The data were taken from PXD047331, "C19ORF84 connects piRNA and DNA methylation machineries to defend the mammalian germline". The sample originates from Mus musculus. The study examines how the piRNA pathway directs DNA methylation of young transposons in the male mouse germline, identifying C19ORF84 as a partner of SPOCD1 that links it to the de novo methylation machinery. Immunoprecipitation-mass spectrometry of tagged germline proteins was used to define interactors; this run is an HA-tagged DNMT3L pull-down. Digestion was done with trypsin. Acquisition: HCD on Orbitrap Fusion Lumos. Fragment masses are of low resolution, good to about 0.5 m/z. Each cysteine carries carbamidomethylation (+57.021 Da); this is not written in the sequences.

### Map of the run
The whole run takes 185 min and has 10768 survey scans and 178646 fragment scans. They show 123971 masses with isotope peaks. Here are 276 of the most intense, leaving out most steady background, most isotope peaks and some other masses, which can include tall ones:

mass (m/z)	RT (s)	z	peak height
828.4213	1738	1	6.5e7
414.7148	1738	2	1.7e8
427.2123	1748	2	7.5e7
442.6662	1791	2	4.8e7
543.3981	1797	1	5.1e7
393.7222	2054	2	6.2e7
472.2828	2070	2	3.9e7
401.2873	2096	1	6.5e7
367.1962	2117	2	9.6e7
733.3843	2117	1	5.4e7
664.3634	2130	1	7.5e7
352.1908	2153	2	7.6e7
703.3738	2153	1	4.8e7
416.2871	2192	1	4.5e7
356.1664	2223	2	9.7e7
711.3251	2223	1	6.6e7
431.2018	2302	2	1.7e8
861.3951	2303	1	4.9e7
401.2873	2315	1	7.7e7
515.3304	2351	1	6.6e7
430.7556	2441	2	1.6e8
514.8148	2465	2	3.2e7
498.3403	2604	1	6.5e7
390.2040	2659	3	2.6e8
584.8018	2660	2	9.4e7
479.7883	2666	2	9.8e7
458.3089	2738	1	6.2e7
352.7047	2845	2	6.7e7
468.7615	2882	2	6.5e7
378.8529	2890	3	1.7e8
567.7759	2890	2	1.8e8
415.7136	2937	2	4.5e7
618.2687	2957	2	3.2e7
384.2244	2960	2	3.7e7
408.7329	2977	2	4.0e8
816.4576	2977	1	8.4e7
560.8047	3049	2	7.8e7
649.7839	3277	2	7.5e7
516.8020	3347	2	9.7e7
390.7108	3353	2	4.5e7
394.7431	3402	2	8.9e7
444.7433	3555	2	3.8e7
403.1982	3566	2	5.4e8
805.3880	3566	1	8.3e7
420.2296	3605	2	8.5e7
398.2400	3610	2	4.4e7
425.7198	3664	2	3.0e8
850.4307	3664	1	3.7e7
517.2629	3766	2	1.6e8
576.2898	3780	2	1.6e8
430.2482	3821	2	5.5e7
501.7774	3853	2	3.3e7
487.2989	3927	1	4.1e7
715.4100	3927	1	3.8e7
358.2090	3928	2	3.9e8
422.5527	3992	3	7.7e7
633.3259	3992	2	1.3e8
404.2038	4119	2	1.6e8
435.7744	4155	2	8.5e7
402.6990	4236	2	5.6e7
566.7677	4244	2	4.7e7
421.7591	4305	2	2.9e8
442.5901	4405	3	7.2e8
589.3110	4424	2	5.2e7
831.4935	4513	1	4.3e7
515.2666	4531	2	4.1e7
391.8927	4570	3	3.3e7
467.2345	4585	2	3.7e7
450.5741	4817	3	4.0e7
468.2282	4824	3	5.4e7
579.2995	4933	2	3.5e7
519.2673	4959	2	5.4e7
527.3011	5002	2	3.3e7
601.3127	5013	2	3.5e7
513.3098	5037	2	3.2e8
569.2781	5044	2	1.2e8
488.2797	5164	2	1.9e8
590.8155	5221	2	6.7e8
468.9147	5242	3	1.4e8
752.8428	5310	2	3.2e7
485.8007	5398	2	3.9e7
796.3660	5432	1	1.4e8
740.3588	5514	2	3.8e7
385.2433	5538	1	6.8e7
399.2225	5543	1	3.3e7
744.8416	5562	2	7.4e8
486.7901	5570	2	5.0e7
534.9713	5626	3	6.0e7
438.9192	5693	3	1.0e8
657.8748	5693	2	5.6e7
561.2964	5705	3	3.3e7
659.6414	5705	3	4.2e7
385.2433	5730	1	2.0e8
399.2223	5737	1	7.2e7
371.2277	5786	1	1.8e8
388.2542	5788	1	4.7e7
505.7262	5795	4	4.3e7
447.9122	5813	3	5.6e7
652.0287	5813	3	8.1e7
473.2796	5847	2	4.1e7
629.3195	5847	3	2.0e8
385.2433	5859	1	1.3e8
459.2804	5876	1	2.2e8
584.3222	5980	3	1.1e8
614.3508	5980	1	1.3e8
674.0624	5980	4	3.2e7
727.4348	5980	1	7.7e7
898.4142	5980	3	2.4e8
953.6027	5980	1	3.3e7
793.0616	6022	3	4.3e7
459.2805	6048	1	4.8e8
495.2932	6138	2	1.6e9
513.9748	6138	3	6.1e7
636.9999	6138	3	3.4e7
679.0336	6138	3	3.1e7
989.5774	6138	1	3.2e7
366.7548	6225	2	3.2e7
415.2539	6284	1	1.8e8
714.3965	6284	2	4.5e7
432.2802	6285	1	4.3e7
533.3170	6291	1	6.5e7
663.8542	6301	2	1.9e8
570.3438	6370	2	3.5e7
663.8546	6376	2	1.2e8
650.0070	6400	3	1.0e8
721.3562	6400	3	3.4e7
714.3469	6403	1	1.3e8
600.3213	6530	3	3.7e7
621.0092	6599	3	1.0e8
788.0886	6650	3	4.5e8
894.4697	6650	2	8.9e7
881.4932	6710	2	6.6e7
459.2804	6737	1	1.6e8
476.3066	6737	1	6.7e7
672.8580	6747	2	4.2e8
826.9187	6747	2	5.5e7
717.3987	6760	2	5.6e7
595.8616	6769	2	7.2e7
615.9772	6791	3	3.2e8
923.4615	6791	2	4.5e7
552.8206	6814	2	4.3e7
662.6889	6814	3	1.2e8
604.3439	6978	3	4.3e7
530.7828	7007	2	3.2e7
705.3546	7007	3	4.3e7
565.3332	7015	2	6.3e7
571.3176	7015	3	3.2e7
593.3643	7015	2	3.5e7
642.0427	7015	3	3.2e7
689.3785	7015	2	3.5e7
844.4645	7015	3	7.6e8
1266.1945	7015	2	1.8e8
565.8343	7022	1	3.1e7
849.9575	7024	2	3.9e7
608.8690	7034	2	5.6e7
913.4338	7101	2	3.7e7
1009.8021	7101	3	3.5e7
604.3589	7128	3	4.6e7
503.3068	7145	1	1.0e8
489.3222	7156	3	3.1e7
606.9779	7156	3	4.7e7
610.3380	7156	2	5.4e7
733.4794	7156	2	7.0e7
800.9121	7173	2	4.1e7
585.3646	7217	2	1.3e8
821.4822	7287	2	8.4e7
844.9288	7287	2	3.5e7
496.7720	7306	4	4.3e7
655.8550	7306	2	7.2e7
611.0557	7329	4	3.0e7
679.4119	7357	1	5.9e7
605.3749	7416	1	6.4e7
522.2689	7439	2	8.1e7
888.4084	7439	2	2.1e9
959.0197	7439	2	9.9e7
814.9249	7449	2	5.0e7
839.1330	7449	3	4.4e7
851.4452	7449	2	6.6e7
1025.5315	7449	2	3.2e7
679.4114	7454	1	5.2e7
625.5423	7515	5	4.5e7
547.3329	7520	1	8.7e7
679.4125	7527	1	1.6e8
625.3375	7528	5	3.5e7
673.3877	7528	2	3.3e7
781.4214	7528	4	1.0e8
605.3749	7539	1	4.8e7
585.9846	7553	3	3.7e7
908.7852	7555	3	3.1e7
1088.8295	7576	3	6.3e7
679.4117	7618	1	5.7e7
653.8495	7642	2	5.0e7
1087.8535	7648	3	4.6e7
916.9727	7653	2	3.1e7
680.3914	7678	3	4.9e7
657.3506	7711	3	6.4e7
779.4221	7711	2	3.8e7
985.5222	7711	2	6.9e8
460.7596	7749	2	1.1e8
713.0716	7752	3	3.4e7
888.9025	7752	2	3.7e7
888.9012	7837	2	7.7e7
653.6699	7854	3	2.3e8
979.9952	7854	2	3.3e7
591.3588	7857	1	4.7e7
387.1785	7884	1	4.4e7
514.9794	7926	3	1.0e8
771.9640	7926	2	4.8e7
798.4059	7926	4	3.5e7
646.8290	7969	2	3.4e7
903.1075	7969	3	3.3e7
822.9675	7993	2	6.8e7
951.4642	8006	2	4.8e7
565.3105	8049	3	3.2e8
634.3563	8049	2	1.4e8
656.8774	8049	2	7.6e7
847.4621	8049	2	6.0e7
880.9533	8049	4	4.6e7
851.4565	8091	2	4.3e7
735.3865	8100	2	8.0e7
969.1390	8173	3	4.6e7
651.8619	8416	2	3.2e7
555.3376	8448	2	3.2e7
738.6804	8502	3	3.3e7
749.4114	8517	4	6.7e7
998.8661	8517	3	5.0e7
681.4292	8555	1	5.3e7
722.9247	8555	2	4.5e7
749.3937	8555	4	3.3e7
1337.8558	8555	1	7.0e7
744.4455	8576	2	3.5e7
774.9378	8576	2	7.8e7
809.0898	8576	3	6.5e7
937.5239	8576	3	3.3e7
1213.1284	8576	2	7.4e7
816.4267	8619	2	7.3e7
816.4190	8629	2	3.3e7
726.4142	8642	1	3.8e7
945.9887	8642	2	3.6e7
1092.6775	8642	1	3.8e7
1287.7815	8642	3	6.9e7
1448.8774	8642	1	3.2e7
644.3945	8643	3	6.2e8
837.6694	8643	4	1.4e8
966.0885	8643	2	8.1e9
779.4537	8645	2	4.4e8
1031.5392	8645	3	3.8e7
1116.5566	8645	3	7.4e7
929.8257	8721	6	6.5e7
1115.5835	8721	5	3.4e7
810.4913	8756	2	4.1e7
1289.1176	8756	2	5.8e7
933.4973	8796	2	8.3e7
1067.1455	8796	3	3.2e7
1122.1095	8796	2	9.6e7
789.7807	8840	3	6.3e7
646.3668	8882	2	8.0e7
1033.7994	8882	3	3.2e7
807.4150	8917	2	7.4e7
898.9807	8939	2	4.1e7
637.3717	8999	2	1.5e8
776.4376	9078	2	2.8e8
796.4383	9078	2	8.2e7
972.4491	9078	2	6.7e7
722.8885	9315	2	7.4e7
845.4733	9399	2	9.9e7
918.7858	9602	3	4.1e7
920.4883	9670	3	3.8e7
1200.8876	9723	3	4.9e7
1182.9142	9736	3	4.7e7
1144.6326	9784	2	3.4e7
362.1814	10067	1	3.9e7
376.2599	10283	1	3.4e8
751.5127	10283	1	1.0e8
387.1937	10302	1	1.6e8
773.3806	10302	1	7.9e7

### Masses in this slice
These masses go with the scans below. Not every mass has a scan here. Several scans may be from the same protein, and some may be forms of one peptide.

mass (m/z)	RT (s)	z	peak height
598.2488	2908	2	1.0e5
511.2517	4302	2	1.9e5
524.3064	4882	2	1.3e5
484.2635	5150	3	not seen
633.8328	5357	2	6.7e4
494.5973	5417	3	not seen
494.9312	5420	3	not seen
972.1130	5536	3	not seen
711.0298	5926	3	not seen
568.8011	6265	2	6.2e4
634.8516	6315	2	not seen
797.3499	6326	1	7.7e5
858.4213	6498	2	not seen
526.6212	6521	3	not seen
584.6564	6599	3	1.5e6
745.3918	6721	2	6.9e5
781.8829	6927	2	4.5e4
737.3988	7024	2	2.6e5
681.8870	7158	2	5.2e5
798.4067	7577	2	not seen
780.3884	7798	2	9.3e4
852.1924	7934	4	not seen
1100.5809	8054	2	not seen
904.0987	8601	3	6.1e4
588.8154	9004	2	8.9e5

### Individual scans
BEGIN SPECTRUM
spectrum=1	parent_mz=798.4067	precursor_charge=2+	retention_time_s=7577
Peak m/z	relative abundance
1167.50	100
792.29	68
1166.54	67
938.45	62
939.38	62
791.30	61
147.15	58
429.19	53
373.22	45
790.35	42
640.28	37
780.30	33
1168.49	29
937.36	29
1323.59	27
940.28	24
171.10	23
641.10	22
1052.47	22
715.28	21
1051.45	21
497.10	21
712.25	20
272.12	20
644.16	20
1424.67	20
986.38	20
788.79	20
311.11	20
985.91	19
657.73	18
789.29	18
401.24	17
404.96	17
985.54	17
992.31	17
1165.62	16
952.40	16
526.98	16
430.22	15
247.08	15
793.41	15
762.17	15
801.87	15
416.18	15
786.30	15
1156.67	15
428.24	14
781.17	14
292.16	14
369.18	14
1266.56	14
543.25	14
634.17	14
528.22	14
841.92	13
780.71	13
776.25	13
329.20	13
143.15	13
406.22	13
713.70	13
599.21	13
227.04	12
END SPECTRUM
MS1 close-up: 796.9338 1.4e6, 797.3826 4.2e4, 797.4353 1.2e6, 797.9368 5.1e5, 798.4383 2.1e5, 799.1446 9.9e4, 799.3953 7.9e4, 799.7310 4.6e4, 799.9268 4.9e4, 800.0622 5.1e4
Best candidate: (-17.03)-QQEAGFALQPGLPEK, firm, 99%
Identified fragments: y1 +K (147.15) | y3 +PE (373.22) | y5 +GL (543.25) | y6 +P (640.28) | y9 +ALQ (952.40) | y11 +GF (1156.67) | b3 +(-17.03)-QQE (369.18) | b5 +AG (497.10) | b6 +F (644.16) | b7 +A (715.28) | b9-H2O (938.45) | precursor-H2O^2 (789.29) | precursor-NH3^2 (790.35)

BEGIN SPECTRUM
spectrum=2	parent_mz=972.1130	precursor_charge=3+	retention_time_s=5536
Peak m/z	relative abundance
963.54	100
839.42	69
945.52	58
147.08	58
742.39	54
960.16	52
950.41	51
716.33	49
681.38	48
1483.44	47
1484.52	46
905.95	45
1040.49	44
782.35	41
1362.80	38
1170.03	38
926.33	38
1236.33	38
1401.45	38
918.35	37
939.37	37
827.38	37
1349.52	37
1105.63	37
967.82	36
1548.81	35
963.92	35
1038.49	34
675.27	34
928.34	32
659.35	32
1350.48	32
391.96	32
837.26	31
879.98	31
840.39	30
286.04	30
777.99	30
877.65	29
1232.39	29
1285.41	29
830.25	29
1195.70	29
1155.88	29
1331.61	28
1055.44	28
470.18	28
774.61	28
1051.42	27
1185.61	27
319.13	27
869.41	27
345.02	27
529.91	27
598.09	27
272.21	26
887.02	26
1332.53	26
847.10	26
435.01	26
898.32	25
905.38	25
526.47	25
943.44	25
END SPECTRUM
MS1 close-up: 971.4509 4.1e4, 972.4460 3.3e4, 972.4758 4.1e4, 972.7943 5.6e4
Best candidate: ISTCDSSM(+15.99)VHIIAPDSGSTEEGPAPSPR, good, 90%
Identified fragments: y2 +PR (272.21) | y7 (681.38) | y9 +EE (939.37) | y9^2 (470.18) | y10 +T (1040.49) | y15 (1483.44) | y15^2 (742.39) | y16^2 +A (777.99) | y23^2 (1170.03) | y26^3 +TCD (905.38) | y27^2 +S (1401.45) | b8 (898.32) | b13^2 (716.33) | b23-H2O^2 (1185.61) | y15+i (1484.52)

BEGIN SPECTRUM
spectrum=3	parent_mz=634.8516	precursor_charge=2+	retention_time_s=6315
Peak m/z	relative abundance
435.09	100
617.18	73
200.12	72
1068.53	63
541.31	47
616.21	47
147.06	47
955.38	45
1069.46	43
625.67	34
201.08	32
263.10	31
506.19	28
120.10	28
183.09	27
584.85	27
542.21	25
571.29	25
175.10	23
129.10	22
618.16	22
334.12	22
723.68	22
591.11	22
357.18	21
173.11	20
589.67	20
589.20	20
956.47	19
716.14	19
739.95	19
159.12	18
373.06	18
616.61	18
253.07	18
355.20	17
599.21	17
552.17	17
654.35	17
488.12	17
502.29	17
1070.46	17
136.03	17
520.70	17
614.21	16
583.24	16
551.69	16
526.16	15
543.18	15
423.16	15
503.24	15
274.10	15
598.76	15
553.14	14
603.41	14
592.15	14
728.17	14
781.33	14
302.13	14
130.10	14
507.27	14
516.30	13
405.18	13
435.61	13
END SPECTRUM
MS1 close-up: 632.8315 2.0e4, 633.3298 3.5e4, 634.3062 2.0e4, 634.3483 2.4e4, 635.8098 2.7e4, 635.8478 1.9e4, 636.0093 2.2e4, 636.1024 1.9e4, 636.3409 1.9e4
Best candidate: AQLDDALPSPLK isolated at M+1, firm, 99%
Identified fragments: y1 +K (147.06) | y3 +PL (357.18) | y5 +PS (541.31) | y6 +L (654.35) | y9 +DDA (955.38) | y10 +L (1068.53) | y11^2 +Q (598.76) | b2 +AQ (200.12) | b5 +LDD (543.18) | b6 +A (614.21) | y1-H2O (129.10) | b2-NH3 (183.09) | b5-NH3 (526.16) | precursor-H2O^2 (625.67) | y9+i (956.47) | y10+i (1069.46)

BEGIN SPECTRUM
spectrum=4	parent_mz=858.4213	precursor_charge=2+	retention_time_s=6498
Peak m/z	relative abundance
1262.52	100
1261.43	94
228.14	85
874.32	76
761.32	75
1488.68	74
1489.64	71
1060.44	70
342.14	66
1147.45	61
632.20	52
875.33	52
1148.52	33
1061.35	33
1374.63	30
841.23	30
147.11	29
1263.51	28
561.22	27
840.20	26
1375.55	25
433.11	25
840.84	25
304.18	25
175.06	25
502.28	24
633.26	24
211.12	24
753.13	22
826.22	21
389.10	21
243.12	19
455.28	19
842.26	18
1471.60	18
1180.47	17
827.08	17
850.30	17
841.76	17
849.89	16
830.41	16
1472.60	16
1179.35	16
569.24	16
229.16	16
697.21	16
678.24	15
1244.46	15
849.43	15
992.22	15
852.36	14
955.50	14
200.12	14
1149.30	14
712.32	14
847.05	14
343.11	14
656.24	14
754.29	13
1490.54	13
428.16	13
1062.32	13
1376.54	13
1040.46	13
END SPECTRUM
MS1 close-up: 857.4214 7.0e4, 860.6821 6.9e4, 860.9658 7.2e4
Best candidate: VQNLNSWLEAQEER, firm, 99%
Identified fragments: y1 +R (175.06) | y2 +E (304.18) | y3 +E (433.11) | y4 +Q (561.22) | y5 +A (632.20) | y6 +E (761.32) | y7 +L (874.32) | y8 +W (1060.44) | y9 +S (1147.45) | y10 +N (1261.43) | y11 +L (1374.63) | y12 +N (1488.68) | b2 +VQ (228.14) | b3 +N (342.14) | b4 +L (455.28) | b5 +N (569.24) | b6 +S (656.24) | b8 +WL (955.50) | y10-NH3 (1244.46) | y12-NH3 (1471.60) | b2-NH3 (211.12) | a2 (200.12) | precursor-H2O^2 (849.43) | y5+i (633.26) | y7+i (875.33) | y8+i (1061.35) | y9+i (1148.52) | y11+i (1375.55) | y12-NH3+i (1472.60) | y12+i (1489.64)

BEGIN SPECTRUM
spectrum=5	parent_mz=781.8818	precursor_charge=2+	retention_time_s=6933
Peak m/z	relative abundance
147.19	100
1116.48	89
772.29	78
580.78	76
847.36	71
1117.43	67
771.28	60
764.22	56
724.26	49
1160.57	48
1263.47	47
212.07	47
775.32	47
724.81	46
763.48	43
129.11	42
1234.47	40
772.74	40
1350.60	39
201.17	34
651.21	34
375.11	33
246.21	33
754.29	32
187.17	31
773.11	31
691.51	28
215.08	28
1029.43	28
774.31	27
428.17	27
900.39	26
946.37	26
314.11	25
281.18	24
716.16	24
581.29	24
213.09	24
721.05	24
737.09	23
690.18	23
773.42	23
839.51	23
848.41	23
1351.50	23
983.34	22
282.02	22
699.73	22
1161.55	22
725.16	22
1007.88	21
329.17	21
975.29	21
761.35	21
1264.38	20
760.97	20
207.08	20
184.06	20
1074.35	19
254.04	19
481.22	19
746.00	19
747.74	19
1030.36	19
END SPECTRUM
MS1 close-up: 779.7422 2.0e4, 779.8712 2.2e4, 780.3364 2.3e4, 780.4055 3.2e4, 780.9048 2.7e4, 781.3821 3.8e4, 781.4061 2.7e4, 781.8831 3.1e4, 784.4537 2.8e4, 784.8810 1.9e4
Best candidate: NPSFSEEPWLEVK isolated at M+1, firm, 99%
Identified fragments: y1 +K (147.19) | y2 +V (246.21) | y3 +E (375.11) | y6 +PWL (771.28) | y7 +E (900.39) | y8 +E (1029.43) | y9 +S (1116.48) | y10 +F (1263.47) | y11 +S (1350.60) | y12^2 +P (724.26) | b2 +NP (212.07) | b9 (1074.35) | y1-H2O (129.11) | b3-H2O (281.18) | b4-H2O (428.17) | a2 (184.06) | precursor-H2O^2 (772.29) | y8+i (1030.36) | y9+i (1117.43) | y10+i (1264.38) | y11+i (1351.50)

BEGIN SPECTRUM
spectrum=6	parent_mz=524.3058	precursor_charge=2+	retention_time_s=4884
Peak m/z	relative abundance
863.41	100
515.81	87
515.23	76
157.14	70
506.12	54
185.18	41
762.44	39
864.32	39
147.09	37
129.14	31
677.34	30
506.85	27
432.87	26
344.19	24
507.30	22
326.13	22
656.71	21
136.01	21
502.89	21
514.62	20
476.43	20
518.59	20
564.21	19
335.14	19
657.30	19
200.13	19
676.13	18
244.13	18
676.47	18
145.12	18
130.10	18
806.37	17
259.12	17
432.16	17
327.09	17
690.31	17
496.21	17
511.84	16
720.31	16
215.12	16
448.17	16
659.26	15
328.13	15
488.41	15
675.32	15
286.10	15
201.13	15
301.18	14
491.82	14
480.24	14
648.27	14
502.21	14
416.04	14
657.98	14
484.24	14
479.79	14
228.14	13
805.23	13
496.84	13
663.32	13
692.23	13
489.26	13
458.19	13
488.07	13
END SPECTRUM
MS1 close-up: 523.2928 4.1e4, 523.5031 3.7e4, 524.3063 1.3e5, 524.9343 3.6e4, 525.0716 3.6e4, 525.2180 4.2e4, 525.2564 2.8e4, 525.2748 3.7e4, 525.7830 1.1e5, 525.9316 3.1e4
Best candidate: ALTSNLLSTK, firm, 99%
Identified fragments: y1 +K (147.09) | y3 +ST (335.14) | y4 +L (448.17) | y6 +NL (675.32) | y7 +S (762.44) | y8 +T (863.41) | b2 +AL (185.18) | b3 +T (286.10) | y1-H2O (129.14) | a2 (157.14) | precursor-H2O^2 (515.23) | y8+i (864.32)

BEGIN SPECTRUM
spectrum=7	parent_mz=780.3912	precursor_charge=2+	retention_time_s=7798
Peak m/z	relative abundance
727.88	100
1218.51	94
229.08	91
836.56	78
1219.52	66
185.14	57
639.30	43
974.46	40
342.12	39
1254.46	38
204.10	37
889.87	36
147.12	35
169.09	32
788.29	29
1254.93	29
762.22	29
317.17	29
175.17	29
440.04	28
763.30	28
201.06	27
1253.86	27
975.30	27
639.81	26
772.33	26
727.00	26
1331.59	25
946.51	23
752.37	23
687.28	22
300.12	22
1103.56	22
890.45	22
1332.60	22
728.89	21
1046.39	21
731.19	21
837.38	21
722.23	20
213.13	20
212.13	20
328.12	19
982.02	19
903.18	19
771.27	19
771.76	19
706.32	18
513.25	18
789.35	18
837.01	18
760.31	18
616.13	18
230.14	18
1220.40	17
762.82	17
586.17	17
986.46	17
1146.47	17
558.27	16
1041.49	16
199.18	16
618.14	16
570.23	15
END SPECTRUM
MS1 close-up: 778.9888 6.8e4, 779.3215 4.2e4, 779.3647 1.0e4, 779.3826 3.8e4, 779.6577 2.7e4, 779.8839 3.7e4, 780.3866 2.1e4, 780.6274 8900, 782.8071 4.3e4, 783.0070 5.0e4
Best candidate: NNIDEWTEQILGK, firm, 99%
Identified fragments: y1 +K (147.12) | y2 +G (204.10) | y3 +L (317.17) | y5 +QI (558.27) | y6 +E (687.28) | y7 +T (788.29) | y8 +W (974.46) | y9 +E (1103.56) | y10 +D (1218.51) | y11 +I (1331.59) | b2 +NN (229.08) | b3 +I (342.12) | b5 +DE (586.17) | b6 +W (772.33) | y3-NH3 (300.12) | b4-NH3 (440.04) | a2 (201.06) | precursor-H2O^2 (771.27) | y7+i (789.35) | y8+i (975.30) | y10+i (1219.52) | y11+i (1332.60)

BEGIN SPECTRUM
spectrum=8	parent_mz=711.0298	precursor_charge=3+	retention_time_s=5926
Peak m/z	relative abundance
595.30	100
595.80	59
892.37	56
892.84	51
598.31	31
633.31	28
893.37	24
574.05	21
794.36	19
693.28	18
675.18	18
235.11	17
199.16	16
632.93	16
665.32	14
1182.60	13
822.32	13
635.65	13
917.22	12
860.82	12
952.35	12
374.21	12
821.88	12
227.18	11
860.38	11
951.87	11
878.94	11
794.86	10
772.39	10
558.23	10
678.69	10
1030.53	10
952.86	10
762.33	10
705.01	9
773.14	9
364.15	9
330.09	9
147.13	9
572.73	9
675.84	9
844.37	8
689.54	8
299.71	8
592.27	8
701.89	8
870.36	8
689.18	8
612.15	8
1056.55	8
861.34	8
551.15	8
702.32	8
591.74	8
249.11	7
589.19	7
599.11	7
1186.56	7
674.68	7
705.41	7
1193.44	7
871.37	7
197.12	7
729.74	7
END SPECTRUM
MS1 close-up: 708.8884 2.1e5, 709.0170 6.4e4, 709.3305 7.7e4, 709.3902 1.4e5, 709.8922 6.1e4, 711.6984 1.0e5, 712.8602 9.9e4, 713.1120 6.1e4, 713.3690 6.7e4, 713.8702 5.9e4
Best candidate: FSLPVEEM(+15.99)PATSEVPKPTR, good, 90%
Identified fragments: y5 (598.31) | y5^2 (299.71) | y11 (1182.60) | y11^2 (592.27) | y12^2 +M(+15.99) (665.32) | y13^2 +E (729.74) | y14^2 +E (794.36) | y15^2 +V (844.37) | y16^2 +P (892.37) | y16^3 (595.30) | y17^3 +L (633.31) | b2 +FS (235.11) | b3-H2O (330.09) | precursor-H2O^3 (705.01)

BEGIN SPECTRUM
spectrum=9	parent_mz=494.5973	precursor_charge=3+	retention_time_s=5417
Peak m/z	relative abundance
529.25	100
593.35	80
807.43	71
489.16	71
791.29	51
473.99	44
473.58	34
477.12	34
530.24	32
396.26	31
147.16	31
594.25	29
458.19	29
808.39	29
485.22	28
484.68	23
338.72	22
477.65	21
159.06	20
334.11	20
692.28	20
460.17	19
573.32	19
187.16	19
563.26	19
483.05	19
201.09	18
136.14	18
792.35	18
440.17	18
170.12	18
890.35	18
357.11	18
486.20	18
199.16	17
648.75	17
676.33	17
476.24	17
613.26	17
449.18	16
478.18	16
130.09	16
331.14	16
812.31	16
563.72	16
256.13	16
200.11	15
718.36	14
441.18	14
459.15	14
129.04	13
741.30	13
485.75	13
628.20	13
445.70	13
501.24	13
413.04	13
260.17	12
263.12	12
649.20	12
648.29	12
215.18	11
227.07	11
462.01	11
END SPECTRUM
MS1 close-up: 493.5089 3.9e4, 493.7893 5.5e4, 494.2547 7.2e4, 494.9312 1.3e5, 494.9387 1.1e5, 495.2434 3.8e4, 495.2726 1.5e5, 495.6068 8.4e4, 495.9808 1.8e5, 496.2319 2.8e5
Best candidate: WELIQAQELHSK, fair, 75%; else other, speculative, 25%
Identified fragments: y1 +K (147.16) | y5 (613.26) | y7 +AQ (812.31) | y11^2 (648.75) | y1-NH3 (130.09) | y6 or b6 (741.30)

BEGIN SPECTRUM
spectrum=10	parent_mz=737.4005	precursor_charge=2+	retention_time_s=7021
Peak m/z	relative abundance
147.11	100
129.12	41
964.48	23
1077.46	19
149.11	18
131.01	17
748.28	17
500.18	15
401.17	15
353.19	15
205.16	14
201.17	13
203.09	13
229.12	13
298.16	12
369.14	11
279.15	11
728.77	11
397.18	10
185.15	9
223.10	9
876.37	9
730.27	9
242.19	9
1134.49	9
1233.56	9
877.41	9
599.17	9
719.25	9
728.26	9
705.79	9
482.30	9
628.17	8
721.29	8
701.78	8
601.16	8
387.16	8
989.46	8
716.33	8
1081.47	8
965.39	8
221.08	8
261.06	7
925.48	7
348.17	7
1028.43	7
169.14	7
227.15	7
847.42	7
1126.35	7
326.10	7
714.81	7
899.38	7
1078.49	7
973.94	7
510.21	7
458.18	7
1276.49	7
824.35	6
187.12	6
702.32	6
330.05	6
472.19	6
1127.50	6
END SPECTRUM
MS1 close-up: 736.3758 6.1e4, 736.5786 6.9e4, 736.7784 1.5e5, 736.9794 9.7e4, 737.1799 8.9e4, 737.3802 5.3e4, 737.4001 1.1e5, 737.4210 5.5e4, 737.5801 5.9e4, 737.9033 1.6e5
Best candidate: APEVLSEDILLM(+15.99)K, firm, 99%
Identified fragments: y1 +K (147.11) | y6 (748.28) | y7 +E (877.41) | y8 +S (964.48) | y9 +L (1077.46) | y12^2 +PEV (701.78) | b2 +AP (169.14) | b3 +E (298.16) | b4 +V (397.18) | b5 +L (510.21) | y1-H2O (129.12) | b8-NH3 (824.35) | a4 (369.14) | a5 (482.30) | precursor-H2O^2 (728.26) | y8+i (965.39) | y9+i (1078.49)

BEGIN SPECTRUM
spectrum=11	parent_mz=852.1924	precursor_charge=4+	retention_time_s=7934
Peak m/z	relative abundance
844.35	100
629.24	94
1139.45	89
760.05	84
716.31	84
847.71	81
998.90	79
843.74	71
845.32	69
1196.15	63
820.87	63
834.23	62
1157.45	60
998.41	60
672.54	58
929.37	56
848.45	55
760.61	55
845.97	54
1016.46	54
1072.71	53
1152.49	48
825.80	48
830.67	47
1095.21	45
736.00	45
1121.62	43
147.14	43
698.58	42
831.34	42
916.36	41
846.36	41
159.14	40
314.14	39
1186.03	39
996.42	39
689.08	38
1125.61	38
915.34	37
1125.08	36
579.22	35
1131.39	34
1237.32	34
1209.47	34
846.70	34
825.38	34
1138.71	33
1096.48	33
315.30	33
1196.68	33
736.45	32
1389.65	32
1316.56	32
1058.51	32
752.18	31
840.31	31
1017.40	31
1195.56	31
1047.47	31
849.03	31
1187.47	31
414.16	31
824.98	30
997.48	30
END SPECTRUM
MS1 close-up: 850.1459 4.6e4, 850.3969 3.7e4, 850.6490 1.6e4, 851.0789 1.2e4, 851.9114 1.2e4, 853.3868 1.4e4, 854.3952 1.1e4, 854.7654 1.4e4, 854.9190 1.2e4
Best candidate: LYHEEKEEVPDLFLNHVLALTAQSPDIER, firm, 98%
Identified fragments: y5 (629.24) | y6 +S (716.31) | y7 +Q (844.35) | y8 +A (915.34) | y9 +T (1016.46) | y20^2 (1125.08) | b3 +LYH (414.16) | b7 (929.37) | b8 +E (1058.51) | b9 +V (1157.45) | b9^2 (579.22) | b17^2 (1047.47) | b20^2 +LAL (1195.56) | b24^2 (1389.65) | y26^3 or y9-H2O (998.41) | b9-H2O or b19^2 (1139.45) | precursor-H2O^4 (847.71) | y7+i (845.32) | y9+i (1017.40)

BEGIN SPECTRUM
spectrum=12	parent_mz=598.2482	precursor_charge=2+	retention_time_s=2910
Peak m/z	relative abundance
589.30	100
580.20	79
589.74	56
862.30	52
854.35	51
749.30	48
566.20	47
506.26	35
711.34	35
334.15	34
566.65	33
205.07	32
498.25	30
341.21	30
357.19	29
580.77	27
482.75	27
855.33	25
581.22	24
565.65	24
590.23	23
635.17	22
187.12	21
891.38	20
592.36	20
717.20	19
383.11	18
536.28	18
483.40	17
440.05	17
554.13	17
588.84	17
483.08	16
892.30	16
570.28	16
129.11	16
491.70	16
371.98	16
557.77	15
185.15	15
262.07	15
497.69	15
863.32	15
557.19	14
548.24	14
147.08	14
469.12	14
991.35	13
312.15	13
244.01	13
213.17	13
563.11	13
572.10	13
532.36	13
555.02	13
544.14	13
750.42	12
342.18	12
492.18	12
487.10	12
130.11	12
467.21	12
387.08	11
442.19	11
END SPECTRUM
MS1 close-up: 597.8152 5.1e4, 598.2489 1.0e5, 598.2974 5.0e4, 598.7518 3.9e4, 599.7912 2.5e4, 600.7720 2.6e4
Best candidate: M(+15.99)GELNEDESR, firm, 99%
Identified fragments: y2 +SR (262.07) | y4 +DE (506.26) | y5 +E (635.17) | y6 +N (749.30) | y7 +L (862.30) | y8 +E (991.35) | b2 +M(+15.99)G (205.07) | b3 +E (334.15) | b2-H2O (187.12) | b5-NH3 (544.14) | precursor-H2O^2 (589.30) | y6+i (750.42) | y7+i (863.32)

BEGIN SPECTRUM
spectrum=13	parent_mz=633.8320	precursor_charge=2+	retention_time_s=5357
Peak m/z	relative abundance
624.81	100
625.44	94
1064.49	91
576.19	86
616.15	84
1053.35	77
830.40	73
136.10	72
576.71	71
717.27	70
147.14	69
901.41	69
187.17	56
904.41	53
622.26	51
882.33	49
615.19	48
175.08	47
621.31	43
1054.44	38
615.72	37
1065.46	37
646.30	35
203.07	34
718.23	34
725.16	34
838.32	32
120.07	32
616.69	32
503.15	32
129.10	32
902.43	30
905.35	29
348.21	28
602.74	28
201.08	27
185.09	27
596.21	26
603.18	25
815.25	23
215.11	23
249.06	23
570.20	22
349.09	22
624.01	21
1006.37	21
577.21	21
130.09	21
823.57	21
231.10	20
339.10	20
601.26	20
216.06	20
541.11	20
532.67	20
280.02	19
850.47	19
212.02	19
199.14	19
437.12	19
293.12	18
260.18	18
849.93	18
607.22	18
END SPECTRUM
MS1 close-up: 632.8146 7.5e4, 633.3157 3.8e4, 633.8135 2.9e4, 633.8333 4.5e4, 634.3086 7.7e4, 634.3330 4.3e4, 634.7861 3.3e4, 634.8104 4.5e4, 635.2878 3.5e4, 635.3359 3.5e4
Best candidate: TTYALALEAGEK, firm, 99%
Identified fragments: y1 +K (147.14) | y6 (646.30) | y7 +A (717.27) | y8 +L (830.40) | y9 +A (901.41) | y10 +Y (1064.49) | y10^2 (532.67) | b2 +TT (203.07) | b4 +YA (437.12) | b6 +LA (621.31) | y1-H2O (129.10) | b2-H2O (185.09) | b3-H2O (348.21) | b6-H2O (603.18) | a2 (175.08) | precursor-H2O^2 (624.81) | immonium Y (136.10) | y7+i (718.23) | y9+i (902.43) | y10+i (1065.46)

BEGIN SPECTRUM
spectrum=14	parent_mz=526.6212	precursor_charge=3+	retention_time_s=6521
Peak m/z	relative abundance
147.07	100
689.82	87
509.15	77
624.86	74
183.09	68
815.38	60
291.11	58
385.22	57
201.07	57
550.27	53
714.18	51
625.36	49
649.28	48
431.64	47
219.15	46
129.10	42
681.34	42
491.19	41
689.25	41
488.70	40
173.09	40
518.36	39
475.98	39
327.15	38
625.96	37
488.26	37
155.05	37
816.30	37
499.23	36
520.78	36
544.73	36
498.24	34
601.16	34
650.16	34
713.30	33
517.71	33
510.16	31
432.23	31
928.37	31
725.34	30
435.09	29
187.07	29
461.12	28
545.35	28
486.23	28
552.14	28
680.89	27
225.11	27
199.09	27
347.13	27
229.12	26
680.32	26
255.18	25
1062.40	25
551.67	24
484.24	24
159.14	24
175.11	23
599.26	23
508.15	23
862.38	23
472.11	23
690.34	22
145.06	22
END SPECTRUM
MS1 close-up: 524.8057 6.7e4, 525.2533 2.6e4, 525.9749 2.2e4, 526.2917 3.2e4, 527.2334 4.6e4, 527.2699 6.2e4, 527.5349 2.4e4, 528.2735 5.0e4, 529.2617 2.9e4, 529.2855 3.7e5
Best candidate: EAECILHGGLLPLR, firm, 99%
Identified fragments: y1 +R (175.11) | y3 +PL (385.22) | y4 +L (498.24) | y8 (862.38) | y8^2 (431.64) | y9^2 +L (488.70) | y10^2 +I (544.73) | y11^2 +C (624.86) | y12^2 +E (689.82) | b2 +EA (201.07) | b9^2 (484.24) | b4-H2O (472.11) | b10-H2O (1062.40) | a2 (173.09) | y7 or y13^2 (725.34) | precursor-H2O^3 (520.78)

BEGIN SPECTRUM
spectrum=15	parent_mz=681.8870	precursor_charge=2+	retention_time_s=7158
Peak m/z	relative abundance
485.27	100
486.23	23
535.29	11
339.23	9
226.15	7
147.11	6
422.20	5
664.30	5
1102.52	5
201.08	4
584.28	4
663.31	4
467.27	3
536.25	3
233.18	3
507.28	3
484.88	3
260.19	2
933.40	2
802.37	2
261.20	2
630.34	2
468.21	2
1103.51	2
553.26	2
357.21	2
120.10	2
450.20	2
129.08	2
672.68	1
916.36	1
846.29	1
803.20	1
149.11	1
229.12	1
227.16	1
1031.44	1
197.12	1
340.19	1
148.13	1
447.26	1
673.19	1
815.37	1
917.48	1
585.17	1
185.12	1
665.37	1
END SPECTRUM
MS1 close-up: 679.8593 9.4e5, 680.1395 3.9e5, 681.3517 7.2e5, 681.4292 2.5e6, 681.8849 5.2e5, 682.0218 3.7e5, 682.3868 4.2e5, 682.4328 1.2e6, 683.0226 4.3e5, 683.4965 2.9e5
Best candidate: FLADTGQLLSAVK, good, 90%
Identified fragments: y1 +K (147.11) | y6 (630.34) | y11 (1102.52) | y10-H2O^2 (507.28) | a2 (233.18) | y11+i (1103.51)

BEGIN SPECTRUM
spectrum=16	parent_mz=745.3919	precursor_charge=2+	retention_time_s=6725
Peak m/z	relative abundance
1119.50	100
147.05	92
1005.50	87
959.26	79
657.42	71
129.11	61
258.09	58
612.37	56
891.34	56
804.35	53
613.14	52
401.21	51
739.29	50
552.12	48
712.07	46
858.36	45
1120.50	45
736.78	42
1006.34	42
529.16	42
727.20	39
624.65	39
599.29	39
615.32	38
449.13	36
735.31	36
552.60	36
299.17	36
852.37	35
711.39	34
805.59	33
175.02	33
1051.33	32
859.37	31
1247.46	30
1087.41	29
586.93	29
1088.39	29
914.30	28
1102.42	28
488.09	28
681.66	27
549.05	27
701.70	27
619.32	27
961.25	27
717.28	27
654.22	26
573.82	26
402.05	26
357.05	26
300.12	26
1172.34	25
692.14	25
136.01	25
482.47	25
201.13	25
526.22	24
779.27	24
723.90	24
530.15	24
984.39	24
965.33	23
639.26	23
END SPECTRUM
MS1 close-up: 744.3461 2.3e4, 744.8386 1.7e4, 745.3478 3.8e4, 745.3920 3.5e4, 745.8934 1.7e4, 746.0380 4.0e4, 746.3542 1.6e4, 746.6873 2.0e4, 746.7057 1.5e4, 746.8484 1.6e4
Best candidate: AGELNNSFQQLLR, firm, 99%
Identified fragments: y1 +R (175.02) | y3 +LL (401.21) | y4 +Q (529.16) | y5 +Q (657.42) | y6 +F (804.35) | y7 +S (891.34) | y8 +N (1005.50) | y9 +N (1119.50) | y11^2 +EL (681.66) | b2 +AG (129.11) | b3 +E (258.09) | b6 +LNN (599.29) | b9 +SFQ (961.25) | y5-H2O (639.26) | y9-NH3 (1102.42) | y8+i (1006.34) | y9+i (1120.50)

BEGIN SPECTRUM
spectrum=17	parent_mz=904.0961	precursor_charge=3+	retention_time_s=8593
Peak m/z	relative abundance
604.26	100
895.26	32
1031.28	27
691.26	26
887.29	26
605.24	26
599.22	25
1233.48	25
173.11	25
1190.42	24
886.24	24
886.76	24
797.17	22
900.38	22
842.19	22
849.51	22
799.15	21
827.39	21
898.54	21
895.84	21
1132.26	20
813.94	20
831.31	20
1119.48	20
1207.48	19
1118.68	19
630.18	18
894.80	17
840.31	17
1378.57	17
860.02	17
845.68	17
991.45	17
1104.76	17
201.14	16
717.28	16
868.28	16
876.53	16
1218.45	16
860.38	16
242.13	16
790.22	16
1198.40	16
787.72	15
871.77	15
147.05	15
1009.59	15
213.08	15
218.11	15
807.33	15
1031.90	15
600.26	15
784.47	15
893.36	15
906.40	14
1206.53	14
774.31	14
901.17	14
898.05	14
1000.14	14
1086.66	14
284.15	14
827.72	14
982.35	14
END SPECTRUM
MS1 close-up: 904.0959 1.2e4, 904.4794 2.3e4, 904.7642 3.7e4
Best candidate: SLDPDASLTSFDEVDSGEQLPAAFAK, firm, 99%
Identified fragments: y1 +K (147.05) | y2 +A (218.11) | y6 (604.26) | y7 +L (717.28) | y12 (1233.48) | b6 (599.22) | b9 +SLT (900.38) | b13 (1378.57) | b16^2 +VDS (840.31) | y8-H2O (827.39) | b15-H2O^2 (787.72) | b16-H2O^2 (831.31) | b17-H2O^2 (860.02) | a2 (173.11) | precursor-H2O^3 (898.05) | y6+i (605.24)

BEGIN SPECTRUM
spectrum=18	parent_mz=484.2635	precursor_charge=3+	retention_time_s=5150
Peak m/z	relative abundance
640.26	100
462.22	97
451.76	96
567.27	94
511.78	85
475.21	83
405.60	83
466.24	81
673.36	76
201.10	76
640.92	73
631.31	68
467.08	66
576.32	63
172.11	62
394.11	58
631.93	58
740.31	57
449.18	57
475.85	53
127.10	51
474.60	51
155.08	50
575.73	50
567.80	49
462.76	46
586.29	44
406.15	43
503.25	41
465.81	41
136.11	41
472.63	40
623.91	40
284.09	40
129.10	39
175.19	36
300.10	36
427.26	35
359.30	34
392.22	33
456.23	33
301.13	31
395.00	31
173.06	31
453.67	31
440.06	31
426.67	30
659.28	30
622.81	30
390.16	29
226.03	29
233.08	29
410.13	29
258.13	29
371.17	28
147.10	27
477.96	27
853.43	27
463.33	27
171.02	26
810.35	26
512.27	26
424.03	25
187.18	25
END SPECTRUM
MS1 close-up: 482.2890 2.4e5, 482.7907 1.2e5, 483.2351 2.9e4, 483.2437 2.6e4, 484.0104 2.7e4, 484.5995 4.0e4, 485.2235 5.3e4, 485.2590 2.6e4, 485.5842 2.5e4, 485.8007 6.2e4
Best candidate: GNEQVLHGLLNTR, firm, 99%
Identified fragments: y1 +R (175.19) | y3 +NT (390.16) | y4 +L (503.25) | y6 +GL (673.36) | y7 +H (810.35) | y7^2 (405.60) | y8^2 +L (462.22) | y9^2 +V (511.78) | y10^2 +Q (576.32) | y11^2 +E (640.26) | b2 +GN (172.11) | b9^2 (475.21) | y2-H2O (258.13)

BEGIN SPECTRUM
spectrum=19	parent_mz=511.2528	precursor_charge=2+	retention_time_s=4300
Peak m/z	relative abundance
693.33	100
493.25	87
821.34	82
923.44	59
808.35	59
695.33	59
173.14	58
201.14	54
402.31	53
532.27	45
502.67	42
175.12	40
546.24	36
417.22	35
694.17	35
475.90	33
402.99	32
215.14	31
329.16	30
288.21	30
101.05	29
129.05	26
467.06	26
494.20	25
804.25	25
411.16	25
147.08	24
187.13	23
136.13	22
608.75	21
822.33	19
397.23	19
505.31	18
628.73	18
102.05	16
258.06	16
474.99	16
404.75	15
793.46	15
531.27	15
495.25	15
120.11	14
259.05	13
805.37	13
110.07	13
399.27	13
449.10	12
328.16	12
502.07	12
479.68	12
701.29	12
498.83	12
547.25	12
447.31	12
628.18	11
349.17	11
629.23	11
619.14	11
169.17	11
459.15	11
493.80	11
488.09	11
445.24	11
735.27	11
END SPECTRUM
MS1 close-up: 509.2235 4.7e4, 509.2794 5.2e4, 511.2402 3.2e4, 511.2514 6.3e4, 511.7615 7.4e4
Best candidate: AEQFEELR, firm, 99%
Identified fragments: y1 +R (175.12) | y2 +L (288.21) | y3 +E (417.22) | y4 +E (546.24) | y5 +F (693.33) | y6 +Q (821.34) | y6^2 (411.16) | y7^2 +E (475.90) | b2 +AE (201.14) | b3 +Q (329.16) | b4-NH3 (459.15) | a2 (173.14) | immonium F (120.11) | y4+i (547.25) | y5+i (694.17) | y6+i (822.33)

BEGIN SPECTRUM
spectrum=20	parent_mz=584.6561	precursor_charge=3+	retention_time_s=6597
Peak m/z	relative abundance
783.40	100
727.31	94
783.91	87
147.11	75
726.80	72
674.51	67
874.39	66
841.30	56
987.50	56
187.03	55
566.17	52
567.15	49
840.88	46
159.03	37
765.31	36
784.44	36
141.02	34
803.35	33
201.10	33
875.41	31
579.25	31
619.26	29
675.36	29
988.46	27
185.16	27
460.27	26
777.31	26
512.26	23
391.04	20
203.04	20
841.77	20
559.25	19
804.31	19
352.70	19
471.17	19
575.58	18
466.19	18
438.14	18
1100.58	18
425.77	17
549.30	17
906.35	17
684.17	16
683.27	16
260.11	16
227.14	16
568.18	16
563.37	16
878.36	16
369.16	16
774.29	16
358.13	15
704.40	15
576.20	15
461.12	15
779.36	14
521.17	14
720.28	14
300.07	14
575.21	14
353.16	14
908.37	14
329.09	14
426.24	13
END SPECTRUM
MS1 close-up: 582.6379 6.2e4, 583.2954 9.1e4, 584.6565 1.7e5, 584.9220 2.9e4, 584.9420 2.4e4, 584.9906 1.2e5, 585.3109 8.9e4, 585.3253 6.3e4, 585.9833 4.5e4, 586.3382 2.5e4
Best candidate: ADLSQHILAEDVTVLK, firm, 99%
Identified fragments: y1 +K (147.11) | y2 +L (260.11) | y4 +TV (460.27) | y5 +V (559.25) | y7 +ED (803.35) | y8 +A (874.39) | y8^2 (438.14) | y9 +L (987.50) | y10 +I (1100.58) | y11^2 +H (619.26) | y12^2 +Q (683.27) | y13^2 +S (727.31) | y14^2 +L (783.40) | y15^2 +D (841.30) | b2 +AD (187.03) | b3 +L (300.07) | b7 (765.31) | b8 +L (878.36) | b4-H2O (369.16) | b9-H2O^2 (466.19) | a2 (159.03) | y6 or y12-H2O^2 (674.51) | y7+i (804.31) | y8+i (875.41) | y9+i (988.46)

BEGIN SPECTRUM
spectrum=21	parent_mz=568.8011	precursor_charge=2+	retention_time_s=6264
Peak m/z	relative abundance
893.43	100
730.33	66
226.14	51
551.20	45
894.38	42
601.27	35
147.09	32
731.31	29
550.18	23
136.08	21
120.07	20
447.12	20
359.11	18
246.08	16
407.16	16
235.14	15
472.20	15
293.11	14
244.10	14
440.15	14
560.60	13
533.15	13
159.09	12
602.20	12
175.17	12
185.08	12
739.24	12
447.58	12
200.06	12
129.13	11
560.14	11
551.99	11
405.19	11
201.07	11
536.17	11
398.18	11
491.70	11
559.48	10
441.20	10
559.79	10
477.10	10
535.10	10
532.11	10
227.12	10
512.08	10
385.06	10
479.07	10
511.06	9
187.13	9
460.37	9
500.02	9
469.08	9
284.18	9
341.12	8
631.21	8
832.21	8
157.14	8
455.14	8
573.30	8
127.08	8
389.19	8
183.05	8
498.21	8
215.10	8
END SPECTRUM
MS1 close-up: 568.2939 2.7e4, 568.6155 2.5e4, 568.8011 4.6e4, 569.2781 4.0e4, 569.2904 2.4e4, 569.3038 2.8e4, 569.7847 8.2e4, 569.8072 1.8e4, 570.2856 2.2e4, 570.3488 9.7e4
Best candidate: GSVYEELLAR, firm, 99%
Identified fragments: y1 +R (175.17) | y2 +A (246.08) | y3 +L (359.11) | y4 +L (472.20) | y5 +E (601.27) | y6 +E (730.33) | y7 +Y (893.43) | b3 +GSV (244.10) | b4 +Y (407.16) | b5 +E (536.17) | y3-H2O (341.12) | y4-NH3 (455.14) | b2-H2O (127.08) | b3-H2O (226.14) | b4-H2O (389.19) | precursor-H2O^2 (559.79) | immonium Y (136.08) | y5+i (602.20) | y6+i (731.31) | y7+i (894.38)

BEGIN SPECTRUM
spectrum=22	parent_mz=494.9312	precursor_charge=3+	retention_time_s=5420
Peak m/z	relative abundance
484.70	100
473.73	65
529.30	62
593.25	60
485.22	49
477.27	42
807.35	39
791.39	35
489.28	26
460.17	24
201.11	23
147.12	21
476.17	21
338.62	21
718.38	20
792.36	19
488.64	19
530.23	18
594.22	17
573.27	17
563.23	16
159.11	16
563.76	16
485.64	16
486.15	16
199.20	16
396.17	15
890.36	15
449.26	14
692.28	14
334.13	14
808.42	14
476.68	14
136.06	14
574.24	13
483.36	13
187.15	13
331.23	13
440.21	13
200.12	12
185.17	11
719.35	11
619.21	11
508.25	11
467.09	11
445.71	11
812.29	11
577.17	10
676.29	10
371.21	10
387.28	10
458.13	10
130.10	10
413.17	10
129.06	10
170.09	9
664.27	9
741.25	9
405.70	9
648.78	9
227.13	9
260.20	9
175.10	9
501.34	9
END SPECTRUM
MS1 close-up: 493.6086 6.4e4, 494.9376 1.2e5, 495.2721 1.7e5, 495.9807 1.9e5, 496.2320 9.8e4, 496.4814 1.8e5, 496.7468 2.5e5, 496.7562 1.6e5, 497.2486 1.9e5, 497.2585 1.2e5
Best candidate: WELIQAQELHSK isolated at M+1, tentative, 60%; else other, tentative, 40%
Identified fragments: y1 +K (147.12) | y7 (812.29) | y1-H2O (129.06) | y1-NH3 (130.10) | y6 or b6 (741.25) | immonium W (159.11)

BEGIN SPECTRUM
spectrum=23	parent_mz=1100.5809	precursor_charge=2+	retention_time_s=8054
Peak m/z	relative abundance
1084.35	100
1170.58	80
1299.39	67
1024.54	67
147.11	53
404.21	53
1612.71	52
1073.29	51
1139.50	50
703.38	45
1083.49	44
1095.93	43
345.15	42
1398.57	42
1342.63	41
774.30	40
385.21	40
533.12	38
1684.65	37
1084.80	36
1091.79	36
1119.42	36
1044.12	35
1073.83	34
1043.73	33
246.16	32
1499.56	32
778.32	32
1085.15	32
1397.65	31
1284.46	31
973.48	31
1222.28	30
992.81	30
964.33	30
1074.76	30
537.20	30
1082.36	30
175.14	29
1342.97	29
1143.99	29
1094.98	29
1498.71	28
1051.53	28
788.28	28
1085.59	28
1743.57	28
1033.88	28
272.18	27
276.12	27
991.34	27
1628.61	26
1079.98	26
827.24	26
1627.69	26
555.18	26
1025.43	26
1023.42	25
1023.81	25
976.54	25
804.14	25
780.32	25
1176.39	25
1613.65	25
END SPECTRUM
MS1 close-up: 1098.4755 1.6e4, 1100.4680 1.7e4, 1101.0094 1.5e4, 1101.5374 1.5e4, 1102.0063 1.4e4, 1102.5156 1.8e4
Best candidate: FQQLANTNLSGDNLADILPR, good, 90%
Identified fragments: y1 +R (175.14) | y2 +P (272.18) | y3 +L (385.21) | y10 (1083.49) | y11 +S (1170.58) | y13 +NL (1397.65) | y14 +T (1498.71) | y15 +N (1612.71) | b2 +FQ (276.12) | b3 +Q (404.21) | precursor-H2O^2 (1091.79) | y14+i (1499.56) | y15+i (1613.65)

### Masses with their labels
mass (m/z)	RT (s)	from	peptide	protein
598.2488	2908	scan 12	M(+15.99)GELNEDESR	Syne2
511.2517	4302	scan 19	AEQFEELR	Syne2
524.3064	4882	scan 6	ALTSNLLSTK	Syne2
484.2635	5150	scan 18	GNEQVLHGLLNTR	Syne2
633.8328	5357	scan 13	TTYALALEAGEK	Syne2
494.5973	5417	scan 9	WELIQAQELHSK (uncertain)	Syne2, if the peptide is right
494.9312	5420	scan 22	WELIQAQELHSK isolated at M+1 (uncertain)	Syne2, if the peptide is right
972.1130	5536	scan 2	ISTCDSSM(+15.99)VHIIAPDSGSTEEGPAPSPR	Syne2
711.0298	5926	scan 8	FSLPVEEM(+15.99)PATSEVPKPTR	Syne2
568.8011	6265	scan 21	GSVYEELLAR	Syne2
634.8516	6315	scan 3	AQLDDALPSPLK isolated at M+1	Syne2
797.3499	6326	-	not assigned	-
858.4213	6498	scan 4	VQNLNSWLEAQEER	Syne2
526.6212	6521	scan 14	EAECILHGGLLPLR	Syne2
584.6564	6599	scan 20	ADLSQHILAEDVTVLK	Syne2
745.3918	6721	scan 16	AGELNNSFQQLLR	Syne2
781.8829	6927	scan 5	NPSFSEEPWLEVK isolated at M+1	Syne2
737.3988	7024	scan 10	APEVLSEDILLM(+15.99)K	Syne2
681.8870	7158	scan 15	FLADTGQLLSAVK	a variant or close relative of Syne2
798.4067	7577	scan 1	(-17.03)-QQEAGFALQPGLPEK	Syne2
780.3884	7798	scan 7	NNIDEWTEQILGK	Syne2
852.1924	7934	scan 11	LYHEEKEEVPDLFLNHVLALTAQSPDIER	Syne2
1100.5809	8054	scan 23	FQQLANTNLSGDNLADILPR	Syne2
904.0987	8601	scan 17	SLDPDASLTSFDEVDSGEQLPAAFAK	Syne2
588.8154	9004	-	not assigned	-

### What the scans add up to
- Scans 1, 2, 3, 4, 5, 6, 7, 8, 10, 11, 12, 13, 14, 15, 16, 17, 18, 19, 20, 21 and 23: 21 peptides of Nesprin-2 (Syne2, Q6ZWQ0) or of its close relatives. Scans 9 and 22 may belong here too.